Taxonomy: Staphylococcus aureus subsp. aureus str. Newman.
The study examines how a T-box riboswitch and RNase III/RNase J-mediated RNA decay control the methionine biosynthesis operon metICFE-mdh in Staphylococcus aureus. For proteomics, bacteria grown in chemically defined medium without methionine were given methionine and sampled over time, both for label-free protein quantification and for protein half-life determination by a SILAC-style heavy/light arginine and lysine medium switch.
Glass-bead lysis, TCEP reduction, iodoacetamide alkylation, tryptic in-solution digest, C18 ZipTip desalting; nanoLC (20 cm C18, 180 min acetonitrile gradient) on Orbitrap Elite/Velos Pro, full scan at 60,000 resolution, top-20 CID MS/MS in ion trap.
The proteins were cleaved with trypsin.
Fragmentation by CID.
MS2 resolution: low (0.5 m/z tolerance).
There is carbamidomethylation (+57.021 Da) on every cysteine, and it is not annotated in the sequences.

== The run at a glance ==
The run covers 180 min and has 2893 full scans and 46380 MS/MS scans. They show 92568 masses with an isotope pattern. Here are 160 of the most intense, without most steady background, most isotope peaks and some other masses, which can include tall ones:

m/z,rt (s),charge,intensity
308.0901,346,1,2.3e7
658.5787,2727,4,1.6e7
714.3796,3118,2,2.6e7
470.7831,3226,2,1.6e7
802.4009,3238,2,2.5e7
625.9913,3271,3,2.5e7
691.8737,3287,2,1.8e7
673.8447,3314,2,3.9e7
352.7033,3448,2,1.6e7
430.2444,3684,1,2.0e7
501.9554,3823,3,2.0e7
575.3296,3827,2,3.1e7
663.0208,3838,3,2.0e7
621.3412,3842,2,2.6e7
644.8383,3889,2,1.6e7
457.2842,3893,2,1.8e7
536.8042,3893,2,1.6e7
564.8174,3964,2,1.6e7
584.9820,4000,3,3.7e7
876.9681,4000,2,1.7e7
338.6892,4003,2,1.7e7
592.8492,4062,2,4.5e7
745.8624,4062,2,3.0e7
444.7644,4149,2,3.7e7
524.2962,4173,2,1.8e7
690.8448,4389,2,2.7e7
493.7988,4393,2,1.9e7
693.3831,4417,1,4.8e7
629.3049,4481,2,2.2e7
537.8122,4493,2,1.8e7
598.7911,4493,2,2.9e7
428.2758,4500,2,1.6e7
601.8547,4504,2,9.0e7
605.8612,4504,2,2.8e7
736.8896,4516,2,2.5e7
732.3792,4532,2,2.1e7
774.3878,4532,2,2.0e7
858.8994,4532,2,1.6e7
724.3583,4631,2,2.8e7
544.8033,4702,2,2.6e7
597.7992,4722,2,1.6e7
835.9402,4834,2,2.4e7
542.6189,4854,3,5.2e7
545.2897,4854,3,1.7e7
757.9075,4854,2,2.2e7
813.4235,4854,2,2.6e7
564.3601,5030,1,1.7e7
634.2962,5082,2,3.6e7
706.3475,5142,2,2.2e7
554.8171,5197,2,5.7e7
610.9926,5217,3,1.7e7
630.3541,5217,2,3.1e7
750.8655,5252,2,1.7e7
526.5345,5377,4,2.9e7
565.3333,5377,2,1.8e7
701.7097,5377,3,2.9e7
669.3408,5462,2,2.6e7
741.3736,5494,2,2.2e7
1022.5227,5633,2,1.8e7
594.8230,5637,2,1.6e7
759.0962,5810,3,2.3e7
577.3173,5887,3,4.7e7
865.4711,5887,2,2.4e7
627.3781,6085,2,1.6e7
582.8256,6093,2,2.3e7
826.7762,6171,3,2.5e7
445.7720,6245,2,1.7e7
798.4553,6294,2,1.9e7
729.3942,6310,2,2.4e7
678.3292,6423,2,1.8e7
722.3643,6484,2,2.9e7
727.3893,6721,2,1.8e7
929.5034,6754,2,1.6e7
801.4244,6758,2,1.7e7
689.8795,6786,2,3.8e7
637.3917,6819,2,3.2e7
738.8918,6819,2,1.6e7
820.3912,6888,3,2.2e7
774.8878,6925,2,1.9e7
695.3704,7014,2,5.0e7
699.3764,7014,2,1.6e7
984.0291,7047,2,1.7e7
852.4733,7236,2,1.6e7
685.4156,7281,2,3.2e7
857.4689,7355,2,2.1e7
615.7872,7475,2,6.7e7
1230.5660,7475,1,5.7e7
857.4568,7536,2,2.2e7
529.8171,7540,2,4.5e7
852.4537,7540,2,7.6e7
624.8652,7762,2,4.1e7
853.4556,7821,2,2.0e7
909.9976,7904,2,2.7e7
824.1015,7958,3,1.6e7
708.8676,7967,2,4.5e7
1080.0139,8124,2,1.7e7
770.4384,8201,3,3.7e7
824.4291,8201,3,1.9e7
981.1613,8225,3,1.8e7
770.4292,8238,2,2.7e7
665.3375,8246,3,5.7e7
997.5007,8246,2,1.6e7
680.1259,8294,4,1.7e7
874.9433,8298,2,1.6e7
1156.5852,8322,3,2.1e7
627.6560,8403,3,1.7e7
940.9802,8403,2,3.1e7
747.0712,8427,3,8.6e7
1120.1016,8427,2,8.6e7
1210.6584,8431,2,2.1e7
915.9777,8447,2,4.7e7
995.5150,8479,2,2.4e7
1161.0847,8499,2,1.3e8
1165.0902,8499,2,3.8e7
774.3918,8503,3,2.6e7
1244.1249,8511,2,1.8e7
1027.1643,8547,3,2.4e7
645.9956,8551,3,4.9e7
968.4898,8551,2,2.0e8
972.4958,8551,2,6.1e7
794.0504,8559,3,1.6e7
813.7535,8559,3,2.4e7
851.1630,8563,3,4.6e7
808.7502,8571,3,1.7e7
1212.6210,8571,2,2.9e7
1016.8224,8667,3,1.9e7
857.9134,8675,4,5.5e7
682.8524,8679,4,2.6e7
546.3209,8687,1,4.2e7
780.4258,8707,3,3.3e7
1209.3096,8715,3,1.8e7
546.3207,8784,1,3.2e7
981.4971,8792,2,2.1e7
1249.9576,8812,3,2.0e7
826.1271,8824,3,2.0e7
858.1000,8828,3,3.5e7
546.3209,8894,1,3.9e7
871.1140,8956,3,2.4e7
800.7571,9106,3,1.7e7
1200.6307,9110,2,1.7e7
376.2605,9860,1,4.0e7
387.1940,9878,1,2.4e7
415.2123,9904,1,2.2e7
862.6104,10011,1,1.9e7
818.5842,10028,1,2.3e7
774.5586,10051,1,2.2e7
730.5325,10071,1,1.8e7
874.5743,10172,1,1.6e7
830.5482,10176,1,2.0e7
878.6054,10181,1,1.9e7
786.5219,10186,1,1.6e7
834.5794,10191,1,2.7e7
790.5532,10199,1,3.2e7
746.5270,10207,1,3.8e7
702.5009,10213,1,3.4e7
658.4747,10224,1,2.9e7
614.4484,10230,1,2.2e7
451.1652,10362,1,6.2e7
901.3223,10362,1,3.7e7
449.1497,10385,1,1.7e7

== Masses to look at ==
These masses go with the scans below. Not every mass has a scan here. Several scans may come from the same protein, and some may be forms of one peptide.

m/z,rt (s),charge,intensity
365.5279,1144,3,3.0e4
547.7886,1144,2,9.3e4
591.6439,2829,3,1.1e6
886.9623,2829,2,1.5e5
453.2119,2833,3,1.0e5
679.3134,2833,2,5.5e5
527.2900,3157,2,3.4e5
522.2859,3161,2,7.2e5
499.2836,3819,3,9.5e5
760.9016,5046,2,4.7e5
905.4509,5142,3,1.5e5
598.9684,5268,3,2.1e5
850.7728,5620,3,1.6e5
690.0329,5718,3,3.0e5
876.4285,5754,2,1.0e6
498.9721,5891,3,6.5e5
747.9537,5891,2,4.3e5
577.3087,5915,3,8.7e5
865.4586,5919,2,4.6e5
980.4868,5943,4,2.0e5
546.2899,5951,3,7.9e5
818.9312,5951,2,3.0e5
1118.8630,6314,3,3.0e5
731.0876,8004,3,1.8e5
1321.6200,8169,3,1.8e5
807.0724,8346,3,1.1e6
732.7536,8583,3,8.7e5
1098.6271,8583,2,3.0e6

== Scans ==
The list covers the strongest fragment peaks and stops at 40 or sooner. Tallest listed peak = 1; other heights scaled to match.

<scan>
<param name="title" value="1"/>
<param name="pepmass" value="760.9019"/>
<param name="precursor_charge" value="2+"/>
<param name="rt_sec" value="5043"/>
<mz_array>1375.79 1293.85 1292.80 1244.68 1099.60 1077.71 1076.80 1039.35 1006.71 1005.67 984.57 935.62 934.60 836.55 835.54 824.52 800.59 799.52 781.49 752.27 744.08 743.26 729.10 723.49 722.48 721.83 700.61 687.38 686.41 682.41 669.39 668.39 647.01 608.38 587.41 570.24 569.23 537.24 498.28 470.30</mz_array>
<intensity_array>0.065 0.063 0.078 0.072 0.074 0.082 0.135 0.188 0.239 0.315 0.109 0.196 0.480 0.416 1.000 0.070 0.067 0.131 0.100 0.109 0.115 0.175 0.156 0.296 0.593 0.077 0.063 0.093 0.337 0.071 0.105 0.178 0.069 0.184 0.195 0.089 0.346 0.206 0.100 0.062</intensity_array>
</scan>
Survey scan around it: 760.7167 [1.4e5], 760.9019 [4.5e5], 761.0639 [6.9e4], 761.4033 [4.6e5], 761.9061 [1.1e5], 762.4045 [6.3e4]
Match: EVSEAAVLNANYIK
Confidence: 99%
Other candidates: n/a
Protein: Probable glycine dehydrogenase (decarboxylating) subunit 2 (gcvPB, A6QH79)
Fragment matches: 498.28 -> b5-H2O, 537.24 -> y4, 569.23 -> b6-H2O, 570.24 -> b6-H2O 13C, 587.41 -> b6, 608.38 -> y5, 647.01 -> y12^2, 668.39 -> b7-H2O, 686.41 -> b7, 687.38 -> b7 13C, 722.48 -> y6, 723.49 -> y6 13C, 752.27 -> p-H2O^2, 781.49 -> b8-H2O, 799.52 -> b8, 800.59 -> b8 13C, 835.54 -> y7, 836.55 -> y7 13C, 934.60 -> y8, 935.62 -> y8 13C, 984.57 -> b10, 1005.67 -> y9, 1006.71 -> y9 13C, 1076.80 -> y10, 1077.71 -> y10 13C, 1244.68 -> b12-NH3, 1292.80 -> y12, 1293.85 -> y12 13C

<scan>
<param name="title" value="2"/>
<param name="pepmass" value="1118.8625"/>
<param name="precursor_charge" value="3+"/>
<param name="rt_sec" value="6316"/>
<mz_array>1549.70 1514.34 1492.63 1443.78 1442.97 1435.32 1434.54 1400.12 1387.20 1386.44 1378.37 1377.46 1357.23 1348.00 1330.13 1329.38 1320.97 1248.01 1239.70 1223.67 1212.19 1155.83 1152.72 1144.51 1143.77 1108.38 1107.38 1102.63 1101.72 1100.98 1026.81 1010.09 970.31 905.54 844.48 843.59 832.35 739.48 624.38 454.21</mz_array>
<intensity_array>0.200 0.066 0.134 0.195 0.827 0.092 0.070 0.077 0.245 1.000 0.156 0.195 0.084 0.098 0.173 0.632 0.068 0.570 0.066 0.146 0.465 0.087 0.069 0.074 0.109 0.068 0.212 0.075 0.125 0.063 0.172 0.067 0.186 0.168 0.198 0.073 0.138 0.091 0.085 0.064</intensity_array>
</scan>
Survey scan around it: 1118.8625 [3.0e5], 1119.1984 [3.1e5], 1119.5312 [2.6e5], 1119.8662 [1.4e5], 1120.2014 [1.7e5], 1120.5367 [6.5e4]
Match: QENVLNYANEQLEEQNSKGDNVVDINSYK
Confidence: 99%
Other candidates: n/a
Protein: Phage cI-like repressor (NWMN_1921, A0A0H3KDZ7)
Fragment matches: 454.21 -> b4-NH3, 624.38 -> y5, 739.48 -> y6, 843.59 -> b7-H2O, 844.48 -> b7-NH3, 905.54 -> y16^2, 970.31 -> y17^2, 1026.81 -> y18^2, 1143.77 -> b20-H2O^2, 1152.72 -> b20^2, 1212.19 -> y21^2, 1223.67 -> y11, 1248.01 -> y22^2, 1329.38 -> y23^2, 1357.23 -> b24-H2O^2, 1377.46 -> y24-H2O^2 or y24-NH3^2, 1386.44 -> y24^2, 1442.97 -> y25^2, 1492.63 -> y26^2, 1514.34 -> b27-H2O^2, 1549.70 -> y27^2

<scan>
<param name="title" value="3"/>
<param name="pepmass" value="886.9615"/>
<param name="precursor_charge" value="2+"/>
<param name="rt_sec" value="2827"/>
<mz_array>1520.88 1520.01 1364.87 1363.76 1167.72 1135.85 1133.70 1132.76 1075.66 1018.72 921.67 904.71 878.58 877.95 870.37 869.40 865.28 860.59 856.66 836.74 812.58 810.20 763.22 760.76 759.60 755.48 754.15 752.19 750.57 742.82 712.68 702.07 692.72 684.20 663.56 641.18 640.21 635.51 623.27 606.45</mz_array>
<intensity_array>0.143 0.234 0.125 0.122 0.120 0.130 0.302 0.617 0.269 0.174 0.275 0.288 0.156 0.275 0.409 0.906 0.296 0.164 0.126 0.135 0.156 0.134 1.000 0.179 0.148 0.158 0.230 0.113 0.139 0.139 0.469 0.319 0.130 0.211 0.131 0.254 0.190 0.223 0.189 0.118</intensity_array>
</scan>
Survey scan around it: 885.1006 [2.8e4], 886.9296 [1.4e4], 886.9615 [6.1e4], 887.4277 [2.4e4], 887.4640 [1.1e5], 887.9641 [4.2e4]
Match: TFTGPHGGGGPGSGPVGVVK[Label:13C(6)15N(2)]
Confidence: 99%
Other candidates: n/a
Protein: Probable glycine dehydrogenase (decarboxylating) subunit 2 (gcvPB, A6QH79)
Fragment matches: 606.45 -> y6, 623.27 -> b6-H2O, 635.51 -> y15^2, 663.56 -> y7, 684.20 -> y16^2, 712.68 -> y17^2, 750.57 -> y8, 755.48 -> b8, 763.22 -> y18^2, 810.20 -> b19^2, 812.58 -> b9, 836.74 -> y19^2, 869.40 -> b10, 870.37 -> b10 13C, 877.95 -> p-H2O^2, 904.71 -> y10, 1018.72 -> y12, 1075.66 -> y13, 1132.76 -> y14, 1133.70 -> y14 13C, 1167.72 -> b14, 1363.76 -> b16, 1364.87 -> b16 13C, 1520.01 -> b18, 1520.88 -> b18 13C

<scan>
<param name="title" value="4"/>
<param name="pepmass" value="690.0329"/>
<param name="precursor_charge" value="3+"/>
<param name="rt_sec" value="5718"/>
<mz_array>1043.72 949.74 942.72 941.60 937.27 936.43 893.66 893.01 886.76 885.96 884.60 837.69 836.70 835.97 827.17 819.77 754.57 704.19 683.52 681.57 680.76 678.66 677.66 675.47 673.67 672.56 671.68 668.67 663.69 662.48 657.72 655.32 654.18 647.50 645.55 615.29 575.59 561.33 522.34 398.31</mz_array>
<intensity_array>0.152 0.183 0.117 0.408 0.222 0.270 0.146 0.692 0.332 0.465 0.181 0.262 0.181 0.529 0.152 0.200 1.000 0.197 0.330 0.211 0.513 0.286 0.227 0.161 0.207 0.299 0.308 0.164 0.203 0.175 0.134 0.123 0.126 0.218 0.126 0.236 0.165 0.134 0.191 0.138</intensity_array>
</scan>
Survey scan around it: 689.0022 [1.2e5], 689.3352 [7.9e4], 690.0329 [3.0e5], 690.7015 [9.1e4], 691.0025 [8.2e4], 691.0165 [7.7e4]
Match: [Delta:H(2)C(2)]-SGLNYTILHPGALTNAAGSGK
Confidence: 40%
Other candidates: n/a
Protein: Uncharacterized protein (NWMN_2048, A0A0H3KI18), if the peptide is right
Fragment matches: 398.31 -> b4, 522.34 -> y12^2, 561.33 -> b5, 647.50 -> y14^2, 662.48 -> b6, 704.19 -> y15^2, 754.57 -> y16^2, 835.97 -> y17^2, 893.01 -> y18^2, 949.74 -> y19^2, 1043.72 -> y12

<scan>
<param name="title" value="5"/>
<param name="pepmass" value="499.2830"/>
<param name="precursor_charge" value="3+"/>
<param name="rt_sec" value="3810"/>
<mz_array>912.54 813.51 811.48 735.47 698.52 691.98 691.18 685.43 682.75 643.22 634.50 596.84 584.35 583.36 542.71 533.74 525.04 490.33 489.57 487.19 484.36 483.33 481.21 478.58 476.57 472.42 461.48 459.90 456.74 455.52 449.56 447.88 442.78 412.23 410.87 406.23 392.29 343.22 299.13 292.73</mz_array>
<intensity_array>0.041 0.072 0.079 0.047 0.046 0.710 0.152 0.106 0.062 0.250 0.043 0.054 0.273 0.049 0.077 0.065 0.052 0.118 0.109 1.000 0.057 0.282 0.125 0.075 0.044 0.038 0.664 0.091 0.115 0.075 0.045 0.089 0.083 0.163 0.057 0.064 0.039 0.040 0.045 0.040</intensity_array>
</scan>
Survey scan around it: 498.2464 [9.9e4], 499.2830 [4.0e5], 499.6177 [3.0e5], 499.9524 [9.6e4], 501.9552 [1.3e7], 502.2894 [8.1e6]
Match: GIDIGQTLIGMHIK
Confidence: 90%
Other candidates: n/a
Protein: UPF0340 protein NWMN_2018 (NWMN_2018, A6QIV8) (or a close relative)
Fragment matches: 343.22 -> b7^2, 406.23 -> y7^2, 442.78 -> y12^3, 456.74 -> y8^2 or b9^2, 584.35 -> b6, 685.43 -> b7, 698.52 -> y6, 811.48 -> y7, 912.54 -> y8

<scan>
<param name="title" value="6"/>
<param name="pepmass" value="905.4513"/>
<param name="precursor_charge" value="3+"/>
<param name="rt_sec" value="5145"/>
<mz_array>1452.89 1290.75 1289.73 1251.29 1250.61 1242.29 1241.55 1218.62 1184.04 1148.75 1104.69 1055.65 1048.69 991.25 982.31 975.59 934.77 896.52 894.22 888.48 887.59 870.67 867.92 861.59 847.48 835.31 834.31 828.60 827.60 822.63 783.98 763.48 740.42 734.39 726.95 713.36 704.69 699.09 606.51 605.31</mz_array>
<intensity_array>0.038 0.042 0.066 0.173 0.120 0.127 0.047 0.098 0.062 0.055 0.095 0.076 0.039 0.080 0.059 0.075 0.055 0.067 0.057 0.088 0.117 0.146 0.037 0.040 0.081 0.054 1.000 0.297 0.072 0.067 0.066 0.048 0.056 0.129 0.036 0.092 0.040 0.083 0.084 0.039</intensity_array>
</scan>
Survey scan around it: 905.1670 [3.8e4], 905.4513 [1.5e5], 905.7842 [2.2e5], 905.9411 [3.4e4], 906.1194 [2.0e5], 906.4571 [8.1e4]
Match: LTPPRQENVLNYANEQLEEQNSK
Confidence: 99%
Other candidates: n/a
Protein: Phage cI-like repressor (NWMN_1921, A0A0H3KDZ7)
Fragment matches: 605.31 -> y5, 713.36 -> b12^2, 726.95 -> y12^2, 734.39 -> y6, 783.98 -> y13^2, 822.63 -> b7, 834.31 -> y21^3, 847.48 -> y7, 861.59 -> b15-H2O^2, 870.67 -> b15^2, 934.77 -> b16^2, 975.59 -> y8, 991.25 -> b17^2, 1055.65 -> b18^2, 1104.69 -> y9, 1148.75 -> b10, 1218.62 -> y10, 1250.61 -> y21^2, 1289.73 -> y11, 1290.75 -> y11 13C, 1452.89 -> y12

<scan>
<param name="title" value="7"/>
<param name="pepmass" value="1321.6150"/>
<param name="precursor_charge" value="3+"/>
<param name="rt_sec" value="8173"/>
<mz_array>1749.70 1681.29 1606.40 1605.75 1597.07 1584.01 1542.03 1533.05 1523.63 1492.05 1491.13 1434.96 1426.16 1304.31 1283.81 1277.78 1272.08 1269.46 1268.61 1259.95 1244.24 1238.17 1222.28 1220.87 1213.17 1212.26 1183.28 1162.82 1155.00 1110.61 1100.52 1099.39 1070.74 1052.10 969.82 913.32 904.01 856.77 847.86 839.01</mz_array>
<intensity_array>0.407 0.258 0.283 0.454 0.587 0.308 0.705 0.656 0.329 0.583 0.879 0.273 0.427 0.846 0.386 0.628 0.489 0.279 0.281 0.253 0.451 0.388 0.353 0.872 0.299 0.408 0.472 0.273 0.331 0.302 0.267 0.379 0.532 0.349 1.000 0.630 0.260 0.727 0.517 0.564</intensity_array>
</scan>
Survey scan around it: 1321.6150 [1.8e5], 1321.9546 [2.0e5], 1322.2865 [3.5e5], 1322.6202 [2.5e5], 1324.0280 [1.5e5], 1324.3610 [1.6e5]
Match: EIVTSNHFNHQEFQIISGDQDIKDALTQFENETD
Confidence: 65%
Other candidates: EIVTSNHFNHQEFQVISGEQDIKDALTQFENETD, probability 25%
More than one sequence is compatible with the scan.
Protein: Uncharacterized protein (NWMN_2048, A0A0H3KI18), if the peptide is right
Fragment matches, taking the likeliest candidate: 904.01 -> b15-H2O^2, 969.82 -> y17^2 or b16^2, 1099.39 -> b19^2, 1162.82 -> b30^3 or b20^2, 1220.87 -> b21^2, 1491.13 -> b26^2, 1523.63 -> y13, 1605.75 -> b28^2

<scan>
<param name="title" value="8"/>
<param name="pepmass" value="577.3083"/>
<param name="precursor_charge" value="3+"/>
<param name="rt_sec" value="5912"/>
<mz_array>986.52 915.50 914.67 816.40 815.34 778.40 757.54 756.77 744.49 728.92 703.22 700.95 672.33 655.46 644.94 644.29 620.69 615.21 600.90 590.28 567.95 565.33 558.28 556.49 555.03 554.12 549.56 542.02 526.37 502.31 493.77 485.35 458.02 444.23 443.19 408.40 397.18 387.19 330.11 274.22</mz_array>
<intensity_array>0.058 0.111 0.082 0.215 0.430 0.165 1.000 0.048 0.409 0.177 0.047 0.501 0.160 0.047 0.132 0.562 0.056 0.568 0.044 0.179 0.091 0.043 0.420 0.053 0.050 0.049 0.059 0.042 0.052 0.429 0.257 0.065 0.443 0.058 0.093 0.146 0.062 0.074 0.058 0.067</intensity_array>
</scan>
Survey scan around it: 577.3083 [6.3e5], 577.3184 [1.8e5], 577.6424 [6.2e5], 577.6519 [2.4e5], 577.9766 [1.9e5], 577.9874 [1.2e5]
Match: NKAEFPEVAELDLVR
Confidence: 99%
Other candidates: n/a
Protein: Probable glycine dehydrogenase (decarboxylating) subunit 2 (gcvPB, A6QH79)
Fragment matches: 274.22 -> y2, 387.19 -> y3, 408.40 -> y7^2, 443.19 -> b4, 458.02 -> y8^2, 493.77 -> b9^2, 502.31 -> y4, 558.28 -> b10^2, 590.28 -> b5, 615.21 -> b11^2 or y5, 644.29 -> y11^2, 672.33 -> b12^2, 728.92 -> b13^2, 744.49 -> y6 or y13^2, 778.40 -> b14^2, 815.34 -> y7, 914.67 -> y8, 915.50 -> b8, 986.52 -> b9

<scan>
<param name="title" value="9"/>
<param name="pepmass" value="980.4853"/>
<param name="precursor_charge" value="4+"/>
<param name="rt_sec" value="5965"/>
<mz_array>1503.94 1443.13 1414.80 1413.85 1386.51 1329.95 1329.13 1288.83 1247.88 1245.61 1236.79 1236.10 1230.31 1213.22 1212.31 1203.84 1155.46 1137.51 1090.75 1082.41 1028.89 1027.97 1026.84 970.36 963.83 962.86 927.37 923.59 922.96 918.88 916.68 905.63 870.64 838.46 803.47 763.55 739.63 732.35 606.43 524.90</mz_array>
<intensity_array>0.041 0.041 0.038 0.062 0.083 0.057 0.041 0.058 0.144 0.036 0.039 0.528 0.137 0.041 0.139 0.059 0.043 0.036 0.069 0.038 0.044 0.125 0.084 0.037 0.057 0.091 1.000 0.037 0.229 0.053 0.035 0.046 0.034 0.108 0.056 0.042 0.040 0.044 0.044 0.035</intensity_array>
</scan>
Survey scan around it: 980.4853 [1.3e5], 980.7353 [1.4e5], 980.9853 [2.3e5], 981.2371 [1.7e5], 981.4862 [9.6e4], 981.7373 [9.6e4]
Relative to scan 2, this peptide measures about 564.35 Da heavier. The peaks in common include scan 2's y16^2, y18^2, y21^2, y22^2, y23^2 and y24^2.
Match: LTPPRQENVLNYANEQLEEQNSKGDNVVDINSYK
Confidence: 90%
Other candidates: n/a
Protein: Phage cI-like repressor (NWMN_1921, A0A0H3KDZ7)
Fragment matches: 606.43 -> y5-H2O, 838.46 -> y7, 870.64 -> b15^2, 905.63 -> y16^2, 1026.84 -> y18^2, 1027.97 -> b27^3, 1090.75 -> y19^2, 1212.31 -> y21^2, 1245.61 -> b11-NH3, 1247.88 -> y22^2, 1329.13 -> y23^2, 1386.51 -> y24^2

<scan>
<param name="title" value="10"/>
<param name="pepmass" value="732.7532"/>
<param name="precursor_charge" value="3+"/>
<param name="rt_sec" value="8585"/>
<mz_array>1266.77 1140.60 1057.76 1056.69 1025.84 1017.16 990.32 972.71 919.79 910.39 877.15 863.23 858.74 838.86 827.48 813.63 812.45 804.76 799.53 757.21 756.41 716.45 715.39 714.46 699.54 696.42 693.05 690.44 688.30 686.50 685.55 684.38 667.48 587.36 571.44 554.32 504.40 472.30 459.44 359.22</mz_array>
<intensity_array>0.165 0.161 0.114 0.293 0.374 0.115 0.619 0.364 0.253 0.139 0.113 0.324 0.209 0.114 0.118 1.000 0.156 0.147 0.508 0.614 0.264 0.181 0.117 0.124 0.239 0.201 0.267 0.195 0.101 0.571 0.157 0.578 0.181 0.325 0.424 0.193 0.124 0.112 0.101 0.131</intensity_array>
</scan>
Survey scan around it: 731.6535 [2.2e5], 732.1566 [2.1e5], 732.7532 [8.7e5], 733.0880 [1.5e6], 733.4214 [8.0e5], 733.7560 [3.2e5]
Match: MNILVIGAN[Deamidated]GGVGSLLVQQLAK
Confidence: 85%
Other candidates: n/a
Protein: Uncharacterized protein (NWMN_2048, A0A0H3KI18)
Fragment matches: 359.22 -> b3, 459.44 -> y4, 472.30 -> b4, 554.32 -> b5-NH3, 587.36 -> y5, 667.48 -> b6-NH3, 684.38 -> b6, 685.55 -> b6 13C, 686.50 -> y6, 690.44 -> b15-H2O^2, 693.05 -> y14^2, 699.54 -> b15^2, 756.41 -> b16^2, 757.21 -> y16^2, 799.53 -> y7, 812.45 -> b8, 813.63 -> y17^2, 863.23 -> y18^2, 910.39 -> b9-NH3 or y19-H2O^2, 919.79 -> y19^2, 990.32 -> b20^2, 1025.84 -> b21^2, 1056.69 -> y10, 1057.76 -> y10 13C, 1140.60 -> b12

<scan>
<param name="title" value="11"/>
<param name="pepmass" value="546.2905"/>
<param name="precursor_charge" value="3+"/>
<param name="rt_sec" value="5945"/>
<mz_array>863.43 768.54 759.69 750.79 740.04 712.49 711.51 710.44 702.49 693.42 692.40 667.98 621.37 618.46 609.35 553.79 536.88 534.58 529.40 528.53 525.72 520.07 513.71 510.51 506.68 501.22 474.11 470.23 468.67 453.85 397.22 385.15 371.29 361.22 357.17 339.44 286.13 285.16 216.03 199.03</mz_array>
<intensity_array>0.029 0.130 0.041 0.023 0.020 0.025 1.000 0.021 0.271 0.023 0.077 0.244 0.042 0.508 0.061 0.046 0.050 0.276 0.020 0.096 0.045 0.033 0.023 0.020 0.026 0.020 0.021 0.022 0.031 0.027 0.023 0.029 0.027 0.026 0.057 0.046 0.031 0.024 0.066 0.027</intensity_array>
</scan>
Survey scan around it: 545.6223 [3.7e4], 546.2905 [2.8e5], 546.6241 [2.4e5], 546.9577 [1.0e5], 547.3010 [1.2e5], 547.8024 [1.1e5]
Match: TNSVESLLDDKFIR
Confidence: 99%
Other candidates: n/a
Protein: Probable glycine dehydrogenase (decarboxylating) subunit 2 (gcvPB, A6QH79)
Fragment matches: 199.03 -> b2-NH3, 216.03 -> b2, 285.16 -> b3-H2O, 286.13 -> b3-NH3, 385.15 -> b4-NH3, 453.85 -> y7^2, 510.51 -> y8^2, 528.53 -> b10-H2O^2, 553.79 -> y9^2, 618.46 -> y10^2, 667.98 -> y11^2, 702.49 -> y12-H2O^2, 711.51 -> y12^2, 768.54 -> y13^2

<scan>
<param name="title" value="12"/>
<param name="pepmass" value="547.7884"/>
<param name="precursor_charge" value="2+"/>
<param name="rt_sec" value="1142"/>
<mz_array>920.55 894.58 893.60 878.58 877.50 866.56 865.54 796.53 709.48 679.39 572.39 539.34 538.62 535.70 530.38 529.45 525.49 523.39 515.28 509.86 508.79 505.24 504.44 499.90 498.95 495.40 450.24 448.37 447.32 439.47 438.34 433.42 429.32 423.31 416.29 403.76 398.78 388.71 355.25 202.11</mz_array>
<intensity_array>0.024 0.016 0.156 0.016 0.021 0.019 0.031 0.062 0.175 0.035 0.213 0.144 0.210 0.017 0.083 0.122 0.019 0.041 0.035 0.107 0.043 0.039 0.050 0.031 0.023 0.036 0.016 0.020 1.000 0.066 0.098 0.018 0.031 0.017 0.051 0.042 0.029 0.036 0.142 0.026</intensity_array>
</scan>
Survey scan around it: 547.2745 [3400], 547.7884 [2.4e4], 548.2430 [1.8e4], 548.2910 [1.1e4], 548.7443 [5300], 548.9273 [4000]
Match: SNPSHGVIQR
Confidence: 99%
Other candidates: n/a
Protein: Phage cI-like repressor (NWMN_1921, A0A0H3KDZ7)
Fragment matches: 202.11 -> b2, 355.25 -> y6^2, 398.78 -> y7^2, 416.29 -> y3, 438.34 -> y8-H2O^2, 447.32 -> y8^2, 504.44 -> y9^2, 515.28 -> y4, 523.39 -> b5, 538.62 -> p-H2O^2, 572.39 -> y5, 679.39 -> b7, 709.48 -> y6, 796.53 -> y7, 893.60 -> y8, 894.58 -> y8 13C, 920.55 -> b9

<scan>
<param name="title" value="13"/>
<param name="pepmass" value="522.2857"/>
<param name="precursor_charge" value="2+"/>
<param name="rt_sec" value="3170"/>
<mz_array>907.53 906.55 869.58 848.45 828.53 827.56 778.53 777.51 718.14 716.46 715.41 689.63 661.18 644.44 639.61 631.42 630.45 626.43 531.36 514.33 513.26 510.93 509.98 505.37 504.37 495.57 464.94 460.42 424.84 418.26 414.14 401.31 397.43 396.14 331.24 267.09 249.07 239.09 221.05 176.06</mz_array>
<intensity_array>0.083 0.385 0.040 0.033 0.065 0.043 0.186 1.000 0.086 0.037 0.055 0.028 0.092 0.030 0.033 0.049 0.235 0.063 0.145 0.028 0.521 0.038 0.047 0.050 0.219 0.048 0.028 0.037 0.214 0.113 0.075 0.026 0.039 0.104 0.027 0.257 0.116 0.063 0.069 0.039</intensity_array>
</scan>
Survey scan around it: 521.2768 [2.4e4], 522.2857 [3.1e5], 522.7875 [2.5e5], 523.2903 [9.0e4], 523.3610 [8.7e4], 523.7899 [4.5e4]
Match: HEFVLSGVR
Confidence: 99%
Other candidates: n/a
Protein: Probable glycine dehydrogenase (decarboxylating) subunit 2 (gcvPB, A6QH79)
Fragment matches: 239.09 -> a2, 249.07 -> b2-H2O, 267.09 -> b2, 331.24 -> y3, 396.14 -> b3-H2O, 401.31 -> y4-NH3, 414.14 -> b3, 418.26 -> y4, 531.36 -> y5, 626.43 -> b5, 630.45 -> y6, 631.42 -> y6 13C, 777.51 -> y7, 778.53 -> y7 13C, 869.58 -> b8, 906.55 -> y8, 907.53 -> y8 13C

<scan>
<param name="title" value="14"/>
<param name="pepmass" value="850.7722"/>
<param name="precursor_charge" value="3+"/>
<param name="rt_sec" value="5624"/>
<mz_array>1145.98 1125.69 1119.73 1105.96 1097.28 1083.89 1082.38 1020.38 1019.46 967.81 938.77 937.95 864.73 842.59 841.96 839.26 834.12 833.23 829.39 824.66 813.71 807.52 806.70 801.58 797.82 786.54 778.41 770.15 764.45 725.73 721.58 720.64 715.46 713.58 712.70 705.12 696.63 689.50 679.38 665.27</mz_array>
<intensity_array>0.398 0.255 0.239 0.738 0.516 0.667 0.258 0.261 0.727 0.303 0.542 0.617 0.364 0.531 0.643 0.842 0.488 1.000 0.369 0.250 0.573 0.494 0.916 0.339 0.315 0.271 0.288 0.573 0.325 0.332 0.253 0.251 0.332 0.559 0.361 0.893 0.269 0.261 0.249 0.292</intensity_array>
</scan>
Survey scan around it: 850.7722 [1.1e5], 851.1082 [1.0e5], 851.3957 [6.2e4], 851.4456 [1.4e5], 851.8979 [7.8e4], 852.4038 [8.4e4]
Match: no confident match

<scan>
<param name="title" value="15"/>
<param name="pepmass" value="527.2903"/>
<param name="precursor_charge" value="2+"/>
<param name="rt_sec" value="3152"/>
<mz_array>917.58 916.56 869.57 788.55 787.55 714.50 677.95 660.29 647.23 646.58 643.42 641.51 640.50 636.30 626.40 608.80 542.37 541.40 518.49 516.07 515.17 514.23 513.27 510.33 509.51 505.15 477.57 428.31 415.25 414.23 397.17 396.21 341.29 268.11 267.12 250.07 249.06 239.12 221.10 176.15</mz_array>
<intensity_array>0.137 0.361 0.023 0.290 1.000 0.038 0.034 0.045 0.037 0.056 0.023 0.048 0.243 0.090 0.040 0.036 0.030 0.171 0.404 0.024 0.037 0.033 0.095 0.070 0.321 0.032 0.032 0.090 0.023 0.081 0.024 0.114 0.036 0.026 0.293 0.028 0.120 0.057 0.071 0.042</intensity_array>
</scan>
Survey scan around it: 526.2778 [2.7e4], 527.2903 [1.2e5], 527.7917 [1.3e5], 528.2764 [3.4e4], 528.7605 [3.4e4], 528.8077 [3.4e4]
Compared with scan 13, this peptide measures about 10.01 Da heavier. Recurring here: scan 13's b2, b3, b5 and b8. Shifted by that mass: scan 13's y3 to 341.29, y4 to 428.31, y5 to 541.40, y6 to 640.50, y7 to 787.55.
Match: HEFVLSGVR[Label:13C(6)15N(4)]
Confidence: 99%
Other candidates: n/a
Protein: Probable glycine dehydrogenase (decarboxylating) subunit 2 (gcvPB, A6QH79)
Fragment matches: 239.12 -> a2, 249.06 -> b2-H2O, 267.12 -> b2, 341.29 -> y3, 396.21 -> b3-H2O, 414.23 -> b3, 415.25 -> b3 13C, 428.31 -> y4, 513.27 -> b4, 514.23 -> b4 13C, 518.49 -> p-H2O^2, 541.40 -> y5, 542.37 -> y5 13C, 626.40 -> b5, 640.50 -> y6, 641.51 -> y6 13C, 787.55 -> y7, 788.55 -> y7 13C, 869.57 -> b8, 916.56 -> y8, 917.58 -> y8 13C

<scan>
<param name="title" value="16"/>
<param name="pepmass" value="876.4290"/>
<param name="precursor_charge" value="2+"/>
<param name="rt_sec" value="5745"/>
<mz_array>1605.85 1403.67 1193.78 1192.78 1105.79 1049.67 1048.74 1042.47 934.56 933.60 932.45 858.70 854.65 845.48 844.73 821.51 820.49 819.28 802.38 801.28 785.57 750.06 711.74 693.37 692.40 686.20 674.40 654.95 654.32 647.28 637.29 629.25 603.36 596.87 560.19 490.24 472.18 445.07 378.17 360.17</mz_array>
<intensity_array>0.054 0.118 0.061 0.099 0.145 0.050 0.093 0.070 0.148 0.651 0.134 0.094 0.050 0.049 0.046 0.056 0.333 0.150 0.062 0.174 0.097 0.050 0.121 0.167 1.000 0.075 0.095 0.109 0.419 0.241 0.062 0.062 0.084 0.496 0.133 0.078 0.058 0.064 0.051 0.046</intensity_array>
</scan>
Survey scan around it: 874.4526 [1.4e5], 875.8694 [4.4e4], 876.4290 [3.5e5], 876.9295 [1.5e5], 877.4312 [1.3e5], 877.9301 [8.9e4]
Match: [Gln->pyro-Glu]-QAFDDSGDLKPYTIAK
Confidence: 99%
Other candidates: n/a
Protein: Uncharacterized protein (NWMN_2048, A0A0H3KI18)
Fragment matches: 445.07 -> b4, 560.19 -> b5, 596.87 -> y11^2, 629.25 -> b6-H2O, 647.28 -> b6, 654.32 -> y12^2, 674.40 -> y6-H2O, 686.20 -> b7-H2O, 692.40 -> y6, 693.37 -> y6 13C, 711.74 -> y13^2 or b13^2, 785.57 -> y14^2, 801.28 -> b8-H2O, 819.28 -> b8, 820.49 -> y7, 821.51 -> y7 13C, 932.45 -> b9, 933.60 -> y8, 934.56 -> y8 13C, 1042.47 -> b10-H2O, 1048.74 -> y9, 1049.67 -> y9 13C, 1105.79 -> y10, 1192.78 -> y11, 1193.78 -> y11 13C, 1403.67 -> b13-H2O, 1605.85 -> b15

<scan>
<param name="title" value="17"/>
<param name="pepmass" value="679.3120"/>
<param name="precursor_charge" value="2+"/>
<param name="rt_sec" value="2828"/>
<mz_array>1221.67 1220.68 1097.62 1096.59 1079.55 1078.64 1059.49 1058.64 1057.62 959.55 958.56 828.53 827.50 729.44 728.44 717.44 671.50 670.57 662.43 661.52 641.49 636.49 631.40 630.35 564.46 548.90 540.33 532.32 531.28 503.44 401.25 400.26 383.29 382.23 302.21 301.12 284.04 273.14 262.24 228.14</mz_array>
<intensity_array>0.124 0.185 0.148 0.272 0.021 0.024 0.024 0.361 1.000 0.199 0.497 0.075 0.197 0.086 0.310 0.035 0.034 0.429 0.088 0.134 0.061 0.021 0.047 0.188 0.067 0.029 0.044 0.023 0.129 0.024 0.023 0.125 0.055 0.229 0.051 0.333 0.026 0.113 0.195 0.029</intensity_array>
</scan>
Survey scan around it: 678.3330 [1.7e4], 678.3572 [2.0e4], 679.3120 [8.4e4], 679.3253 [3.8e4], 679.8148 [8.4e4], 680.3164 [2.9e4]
Match: HYVMVSTYDSR
Confidence: 99%
Other candidates: n/a
Protein: Uncharacterized protein (NWMN_2048, A0A0H3KI18)
Fragment matches: 262.24 -> y2, 273.14 -> a2, 301.12 -> b2, 382.23 -> b3-H2O, 400.26 -> b3, 401.25 -> b3 13C, 503.44 -> a4, 531.28 -> b4, 532.32 -> b4 13C, 540.33 -> y4, 548.90 -> b9^2, 630.35 -> b5, 631.40 -> b5 13C, 641.49 -> y5, 670.57 -> p-H2O^2, 717.44 -> b6, 728.44 -> y6, 729.44 -> y6 13C, 827.50 -> y7, 828.53 -> y7 13C, 958.56 -> y8, 959.55 -> y8 13C, 1057.62 -> y9, 1058.64 -> y9 13C, 1078.64 -> b9-H2O, 1096.59 -> b9, 1097.62 -> b9 13C, 1220.68 -> y10, 1221.67 -> y10 13C

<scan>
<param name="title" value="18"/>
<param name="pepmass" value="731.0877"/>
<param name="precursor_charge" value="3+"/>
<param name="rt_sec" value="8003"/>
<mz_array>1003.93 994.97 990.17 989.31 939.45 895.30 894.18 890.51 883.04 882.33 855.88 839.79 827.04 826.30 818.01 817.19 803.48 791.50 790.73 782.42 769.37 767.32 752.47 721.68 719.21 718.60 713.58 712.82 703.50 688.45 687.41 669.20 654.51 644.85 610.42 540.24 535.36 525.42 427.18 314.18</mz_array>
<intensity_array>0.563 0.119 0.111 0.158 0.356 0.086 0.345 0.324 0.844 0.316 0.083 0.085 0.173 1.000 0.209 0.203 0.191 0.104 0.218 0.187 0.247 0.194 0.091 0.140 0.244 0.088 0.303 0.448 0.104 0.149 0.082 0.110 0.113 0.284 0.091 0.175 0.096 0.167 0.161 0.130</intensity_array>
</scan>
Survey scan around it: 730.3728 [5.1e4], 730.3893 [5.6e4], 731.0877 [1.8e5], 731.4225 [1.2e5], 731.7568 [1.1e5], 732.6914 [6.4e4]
Match: LAELINIK[Label:13C(6)15N(2)]PSTLSDYLNLR[Label:13C(6)15N(4)]
Confidence: 99%
Other candidates: n/a
Protein: Phage cI-like repressor (NWMN_1921, A0A0H3KDZ7)
Fragment matches: 314.18 -> b3, 427.18 -> b4, 525.42 -> y4, 535.36 -> b10-H2O^2, 540.24 -> b5, 644.85 -> y11^2, 654.51 -> b6, 688.45 -> y5, 712.82 -> y12^2, 752.47 -> b14^2, 767.32 -> b7, 769.37 -> y13^2, 803.48 -> y6, 826.30 -> y14^2, 883.04 -> y15^2, 890.51 -> y7, 939.45 -> y16^2, 1003.93 -> y17^2 or b18^2

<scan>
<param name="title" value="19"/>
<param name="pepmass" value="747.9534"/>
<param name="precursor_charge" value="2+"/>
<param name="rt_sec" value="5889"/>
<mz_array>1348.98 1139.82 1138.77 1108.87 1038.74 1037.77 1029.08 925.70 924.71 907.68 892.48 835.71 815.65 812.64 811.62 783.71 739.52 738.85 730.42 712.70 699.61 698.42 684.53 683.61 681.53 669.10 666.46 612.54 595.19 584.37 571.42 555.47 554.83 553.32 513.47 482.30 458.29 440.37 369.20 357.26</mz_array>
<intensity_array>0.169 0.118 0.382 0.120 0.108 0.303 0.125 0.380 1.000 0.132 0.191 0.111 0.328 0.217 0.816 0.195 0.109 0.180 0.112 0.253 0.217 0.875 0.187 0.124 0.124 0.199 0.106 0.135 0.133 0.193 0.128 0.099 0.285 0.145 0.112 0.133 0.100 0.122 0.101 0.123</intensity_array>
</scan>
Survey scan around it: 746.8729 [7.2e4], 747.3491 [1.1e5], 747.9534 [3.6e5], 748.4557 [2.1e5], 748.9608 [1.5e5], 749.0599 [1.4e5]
Match: ASLDAILLNARPIK
Confidence: 99%
Other candidates: n/a
Protein: Bifunctional protein PyrR (pyrR, A6QG99)
Fragment matches: 357.26 -> y3, 369.20 -> b4-H2O, 440.37 -> b5-H2O, 458.29 -> b5, 513.47 -> y4, 553.32 -> b6-H2O, 571.42 -> b6, 584.37 -> y5, 612.54 -> y11^2, 666.46 -> b7-H2O, 669.10 -> y12^2, 681.53 -> y6-NH3, 684.53 -> b7, 698.42 -> y6, 699.61 -> y6 13C, 712.70 -> y13^2, 811.62 -> y7, 812.64 -> y7 13C, 907.68 -> y8-NH3, 924.71 -> y8, 925.70 -> y8 13C, 1037.77 -> y9, 1038.74 -> y9 13C, 1108.87 -> y10, 1138.77 -> b11, 1139.82 -> b11 13C, 1348.98 -> b13

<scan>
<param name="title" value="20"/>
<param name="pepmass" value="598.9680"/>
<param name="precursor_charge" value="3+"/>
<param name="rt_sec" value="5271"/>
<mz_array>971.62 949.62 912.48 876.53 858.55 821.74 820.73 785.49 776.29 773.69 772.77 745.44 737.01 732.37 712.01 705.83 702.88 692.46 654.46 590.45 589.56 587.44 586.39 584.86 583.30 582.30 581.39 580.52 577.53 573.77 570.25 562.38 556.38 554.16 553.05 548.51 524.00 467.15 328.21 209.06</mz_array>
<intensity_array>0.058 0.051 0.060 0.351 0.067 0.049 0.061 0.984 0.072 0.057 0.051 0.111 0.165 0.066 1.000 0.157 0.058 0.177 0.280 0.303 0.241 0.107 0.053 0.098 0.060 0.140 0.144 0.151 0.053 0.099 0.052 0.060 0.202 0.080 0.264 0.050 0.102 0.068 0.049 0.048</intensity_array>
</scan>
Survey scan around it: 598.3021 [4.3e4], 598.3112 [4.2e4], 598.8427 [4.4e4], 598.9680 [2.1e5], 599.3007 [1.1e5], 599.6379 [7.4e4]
Compared with scan 16, the neutral mass is about 43.04 Da heavier. The peaks in common include scan 16's y6, y12^2 and y14^2.
Match: [Delta:H(2)C(2)]-QAFDDSGDLKPYTIAK
Confidence: 75%
Other candidates: n/a
Protein: Uncharacterized protein (NWMN_2048, A0A0H3KI18), if the peptide is right
Fragment matches: 209.06 -> b2-NH3, 467.15 -> y8^2, 524.00 -> y14^3, 654.46 -> y12^2, 692.46 -> y6, 702.88 -> y13-H2O^2, 712.01 -> y13^2, 785.49 -> y14^2

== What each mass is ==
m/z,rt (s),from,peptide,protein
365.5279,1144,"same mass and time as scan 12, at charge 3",SNPSHGVIQR,Phage cI-like repressor (A0A0H3KDZ7)
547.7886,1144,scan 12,SNPSHGVIQR,Phage cI-like repressor (A0A0H3KDZ7)
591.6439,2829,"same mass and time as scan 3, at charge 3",TFTGPHGGGGPGSGPVGVVK[Label:13C(6)15N(2)],gcvPB
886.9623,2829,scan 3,TFTGPHGGGGPGSGPVGVVK[Label:13C(6)15N(2)],gcvPB
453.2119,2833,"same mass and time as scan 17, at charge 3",HYVMVSTYDSR,Uncharacterized protein (A0A0H3KI18)
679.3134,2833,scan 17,HYVMVSTYDSR,Uncharacterized protein (A0A0H3KI18)
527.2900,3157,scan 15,HEFVLSGVR[Label:13C(6)15N(4)],gcvPB
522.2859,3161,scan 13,HEFVLSGVR,gcvPB
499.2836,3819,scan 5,GIDIGQTLIGMHIK,NWMN_2018 (or a close relative)
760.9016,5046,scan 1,EVSEAAVLNANYIK,gcvPB
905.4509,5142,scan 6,LTPPRQENVLNYANEQLEEQNSK,Phage cI-like repressor (A0A0H3KDZ7)
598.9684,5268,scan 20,[Delta:H(2)C(2)]-QAFDDSGDLKPYTIAK (uncertain),"Uncharacterized protein (A0A0H3KI18), if the peptide is right"
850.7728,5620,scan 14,unlabelled,-
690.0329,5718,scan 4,[Delta:H(2)C(2)]-SGLNYTILHPGALTNAAGSGK (only a guess),"Uncharacterized protein (A0A0H3KI18), if the peptide is right"
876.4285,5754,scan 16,[Gln->pyro-Glu]-QAFDDSGDLKPYTIAK,Uncharacterized protein (A0A0H3KI18)
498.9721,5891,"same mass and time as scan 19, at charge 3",ASLDAILLNARPIK,pyrR
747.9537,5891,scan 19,ASLDAILLNARPIK,pyrR
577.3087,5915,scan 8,NKAEFPEVAELDLVR,gcvPB
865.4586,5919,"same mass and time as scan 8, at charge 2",NKAEFPEVAELDLVR,gcvPB
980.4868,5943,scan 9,LTPPRQENVLNYANEQLEEQNSKGDNVVDINSYK,Phage cI-like repressor (A0A0H3KDZ7)
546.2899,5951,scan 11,TNSVESLLDDKFIR,gcvPB
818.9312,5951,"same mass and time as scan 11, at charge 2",TNSVESLLDDKFIR,gcvPB
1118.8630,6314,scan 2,QENVLNYANEQLEEQNSKGDNVVDINSYK,Phage cI-like repressor (A0A0H3KDZ7)
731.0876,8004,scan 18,LAELINIK[Label:13C(6)15N(2)]PSTLSDYLNLR[Label:13C(6)15N(4)],Phage cI-like repressor (A0A0H3KDZ7)
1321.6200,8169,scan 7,EIVTSNHFNHQEFQIISGDQDIKDALTQFENETD (uncertain),"Uncharacterized protein (A0A0H3KI18), if the peptide is right"
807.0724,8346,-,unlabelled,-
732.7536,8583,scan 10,MNILVIGAN[Deamidated]GGVGSLLVQQLAK,Uncharacterized protein (A0A0H3KI18)
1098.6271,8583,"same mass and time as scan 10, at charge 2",MNILVIGAN[Deamidated]GGVGSLLVQQLAK,Uncharacterized protein (A0A0H3KI18)

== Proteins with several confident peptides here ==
- Scans 1, 3, 8, 11, 13 and 15: 5 peptides of Probable glycine dehydrogenase (decarboxylating) subunit 2 (gcvPB, A6QH79). These scans cover residues 29-42, 44-58, 274-293, 351-364 and 381-389 of its 490 residues.
- Scans 2, 6, 9, 12 and 18: 5 peptides of Phage cI-like repressor (NWMN_1921, A0A0H3KDZ7). These scans cover residues 27-55 and 84-117 of its 237 residues.
- Scans 10, 16 and 17: 3 peptides of Uncharacterized protein (NWMN_2048, A0A0H3KI18). These scans cover residues 1-22, 107-117 and 119-134 of its 221 residues. Scans 4, 7 and 20 may belong here too.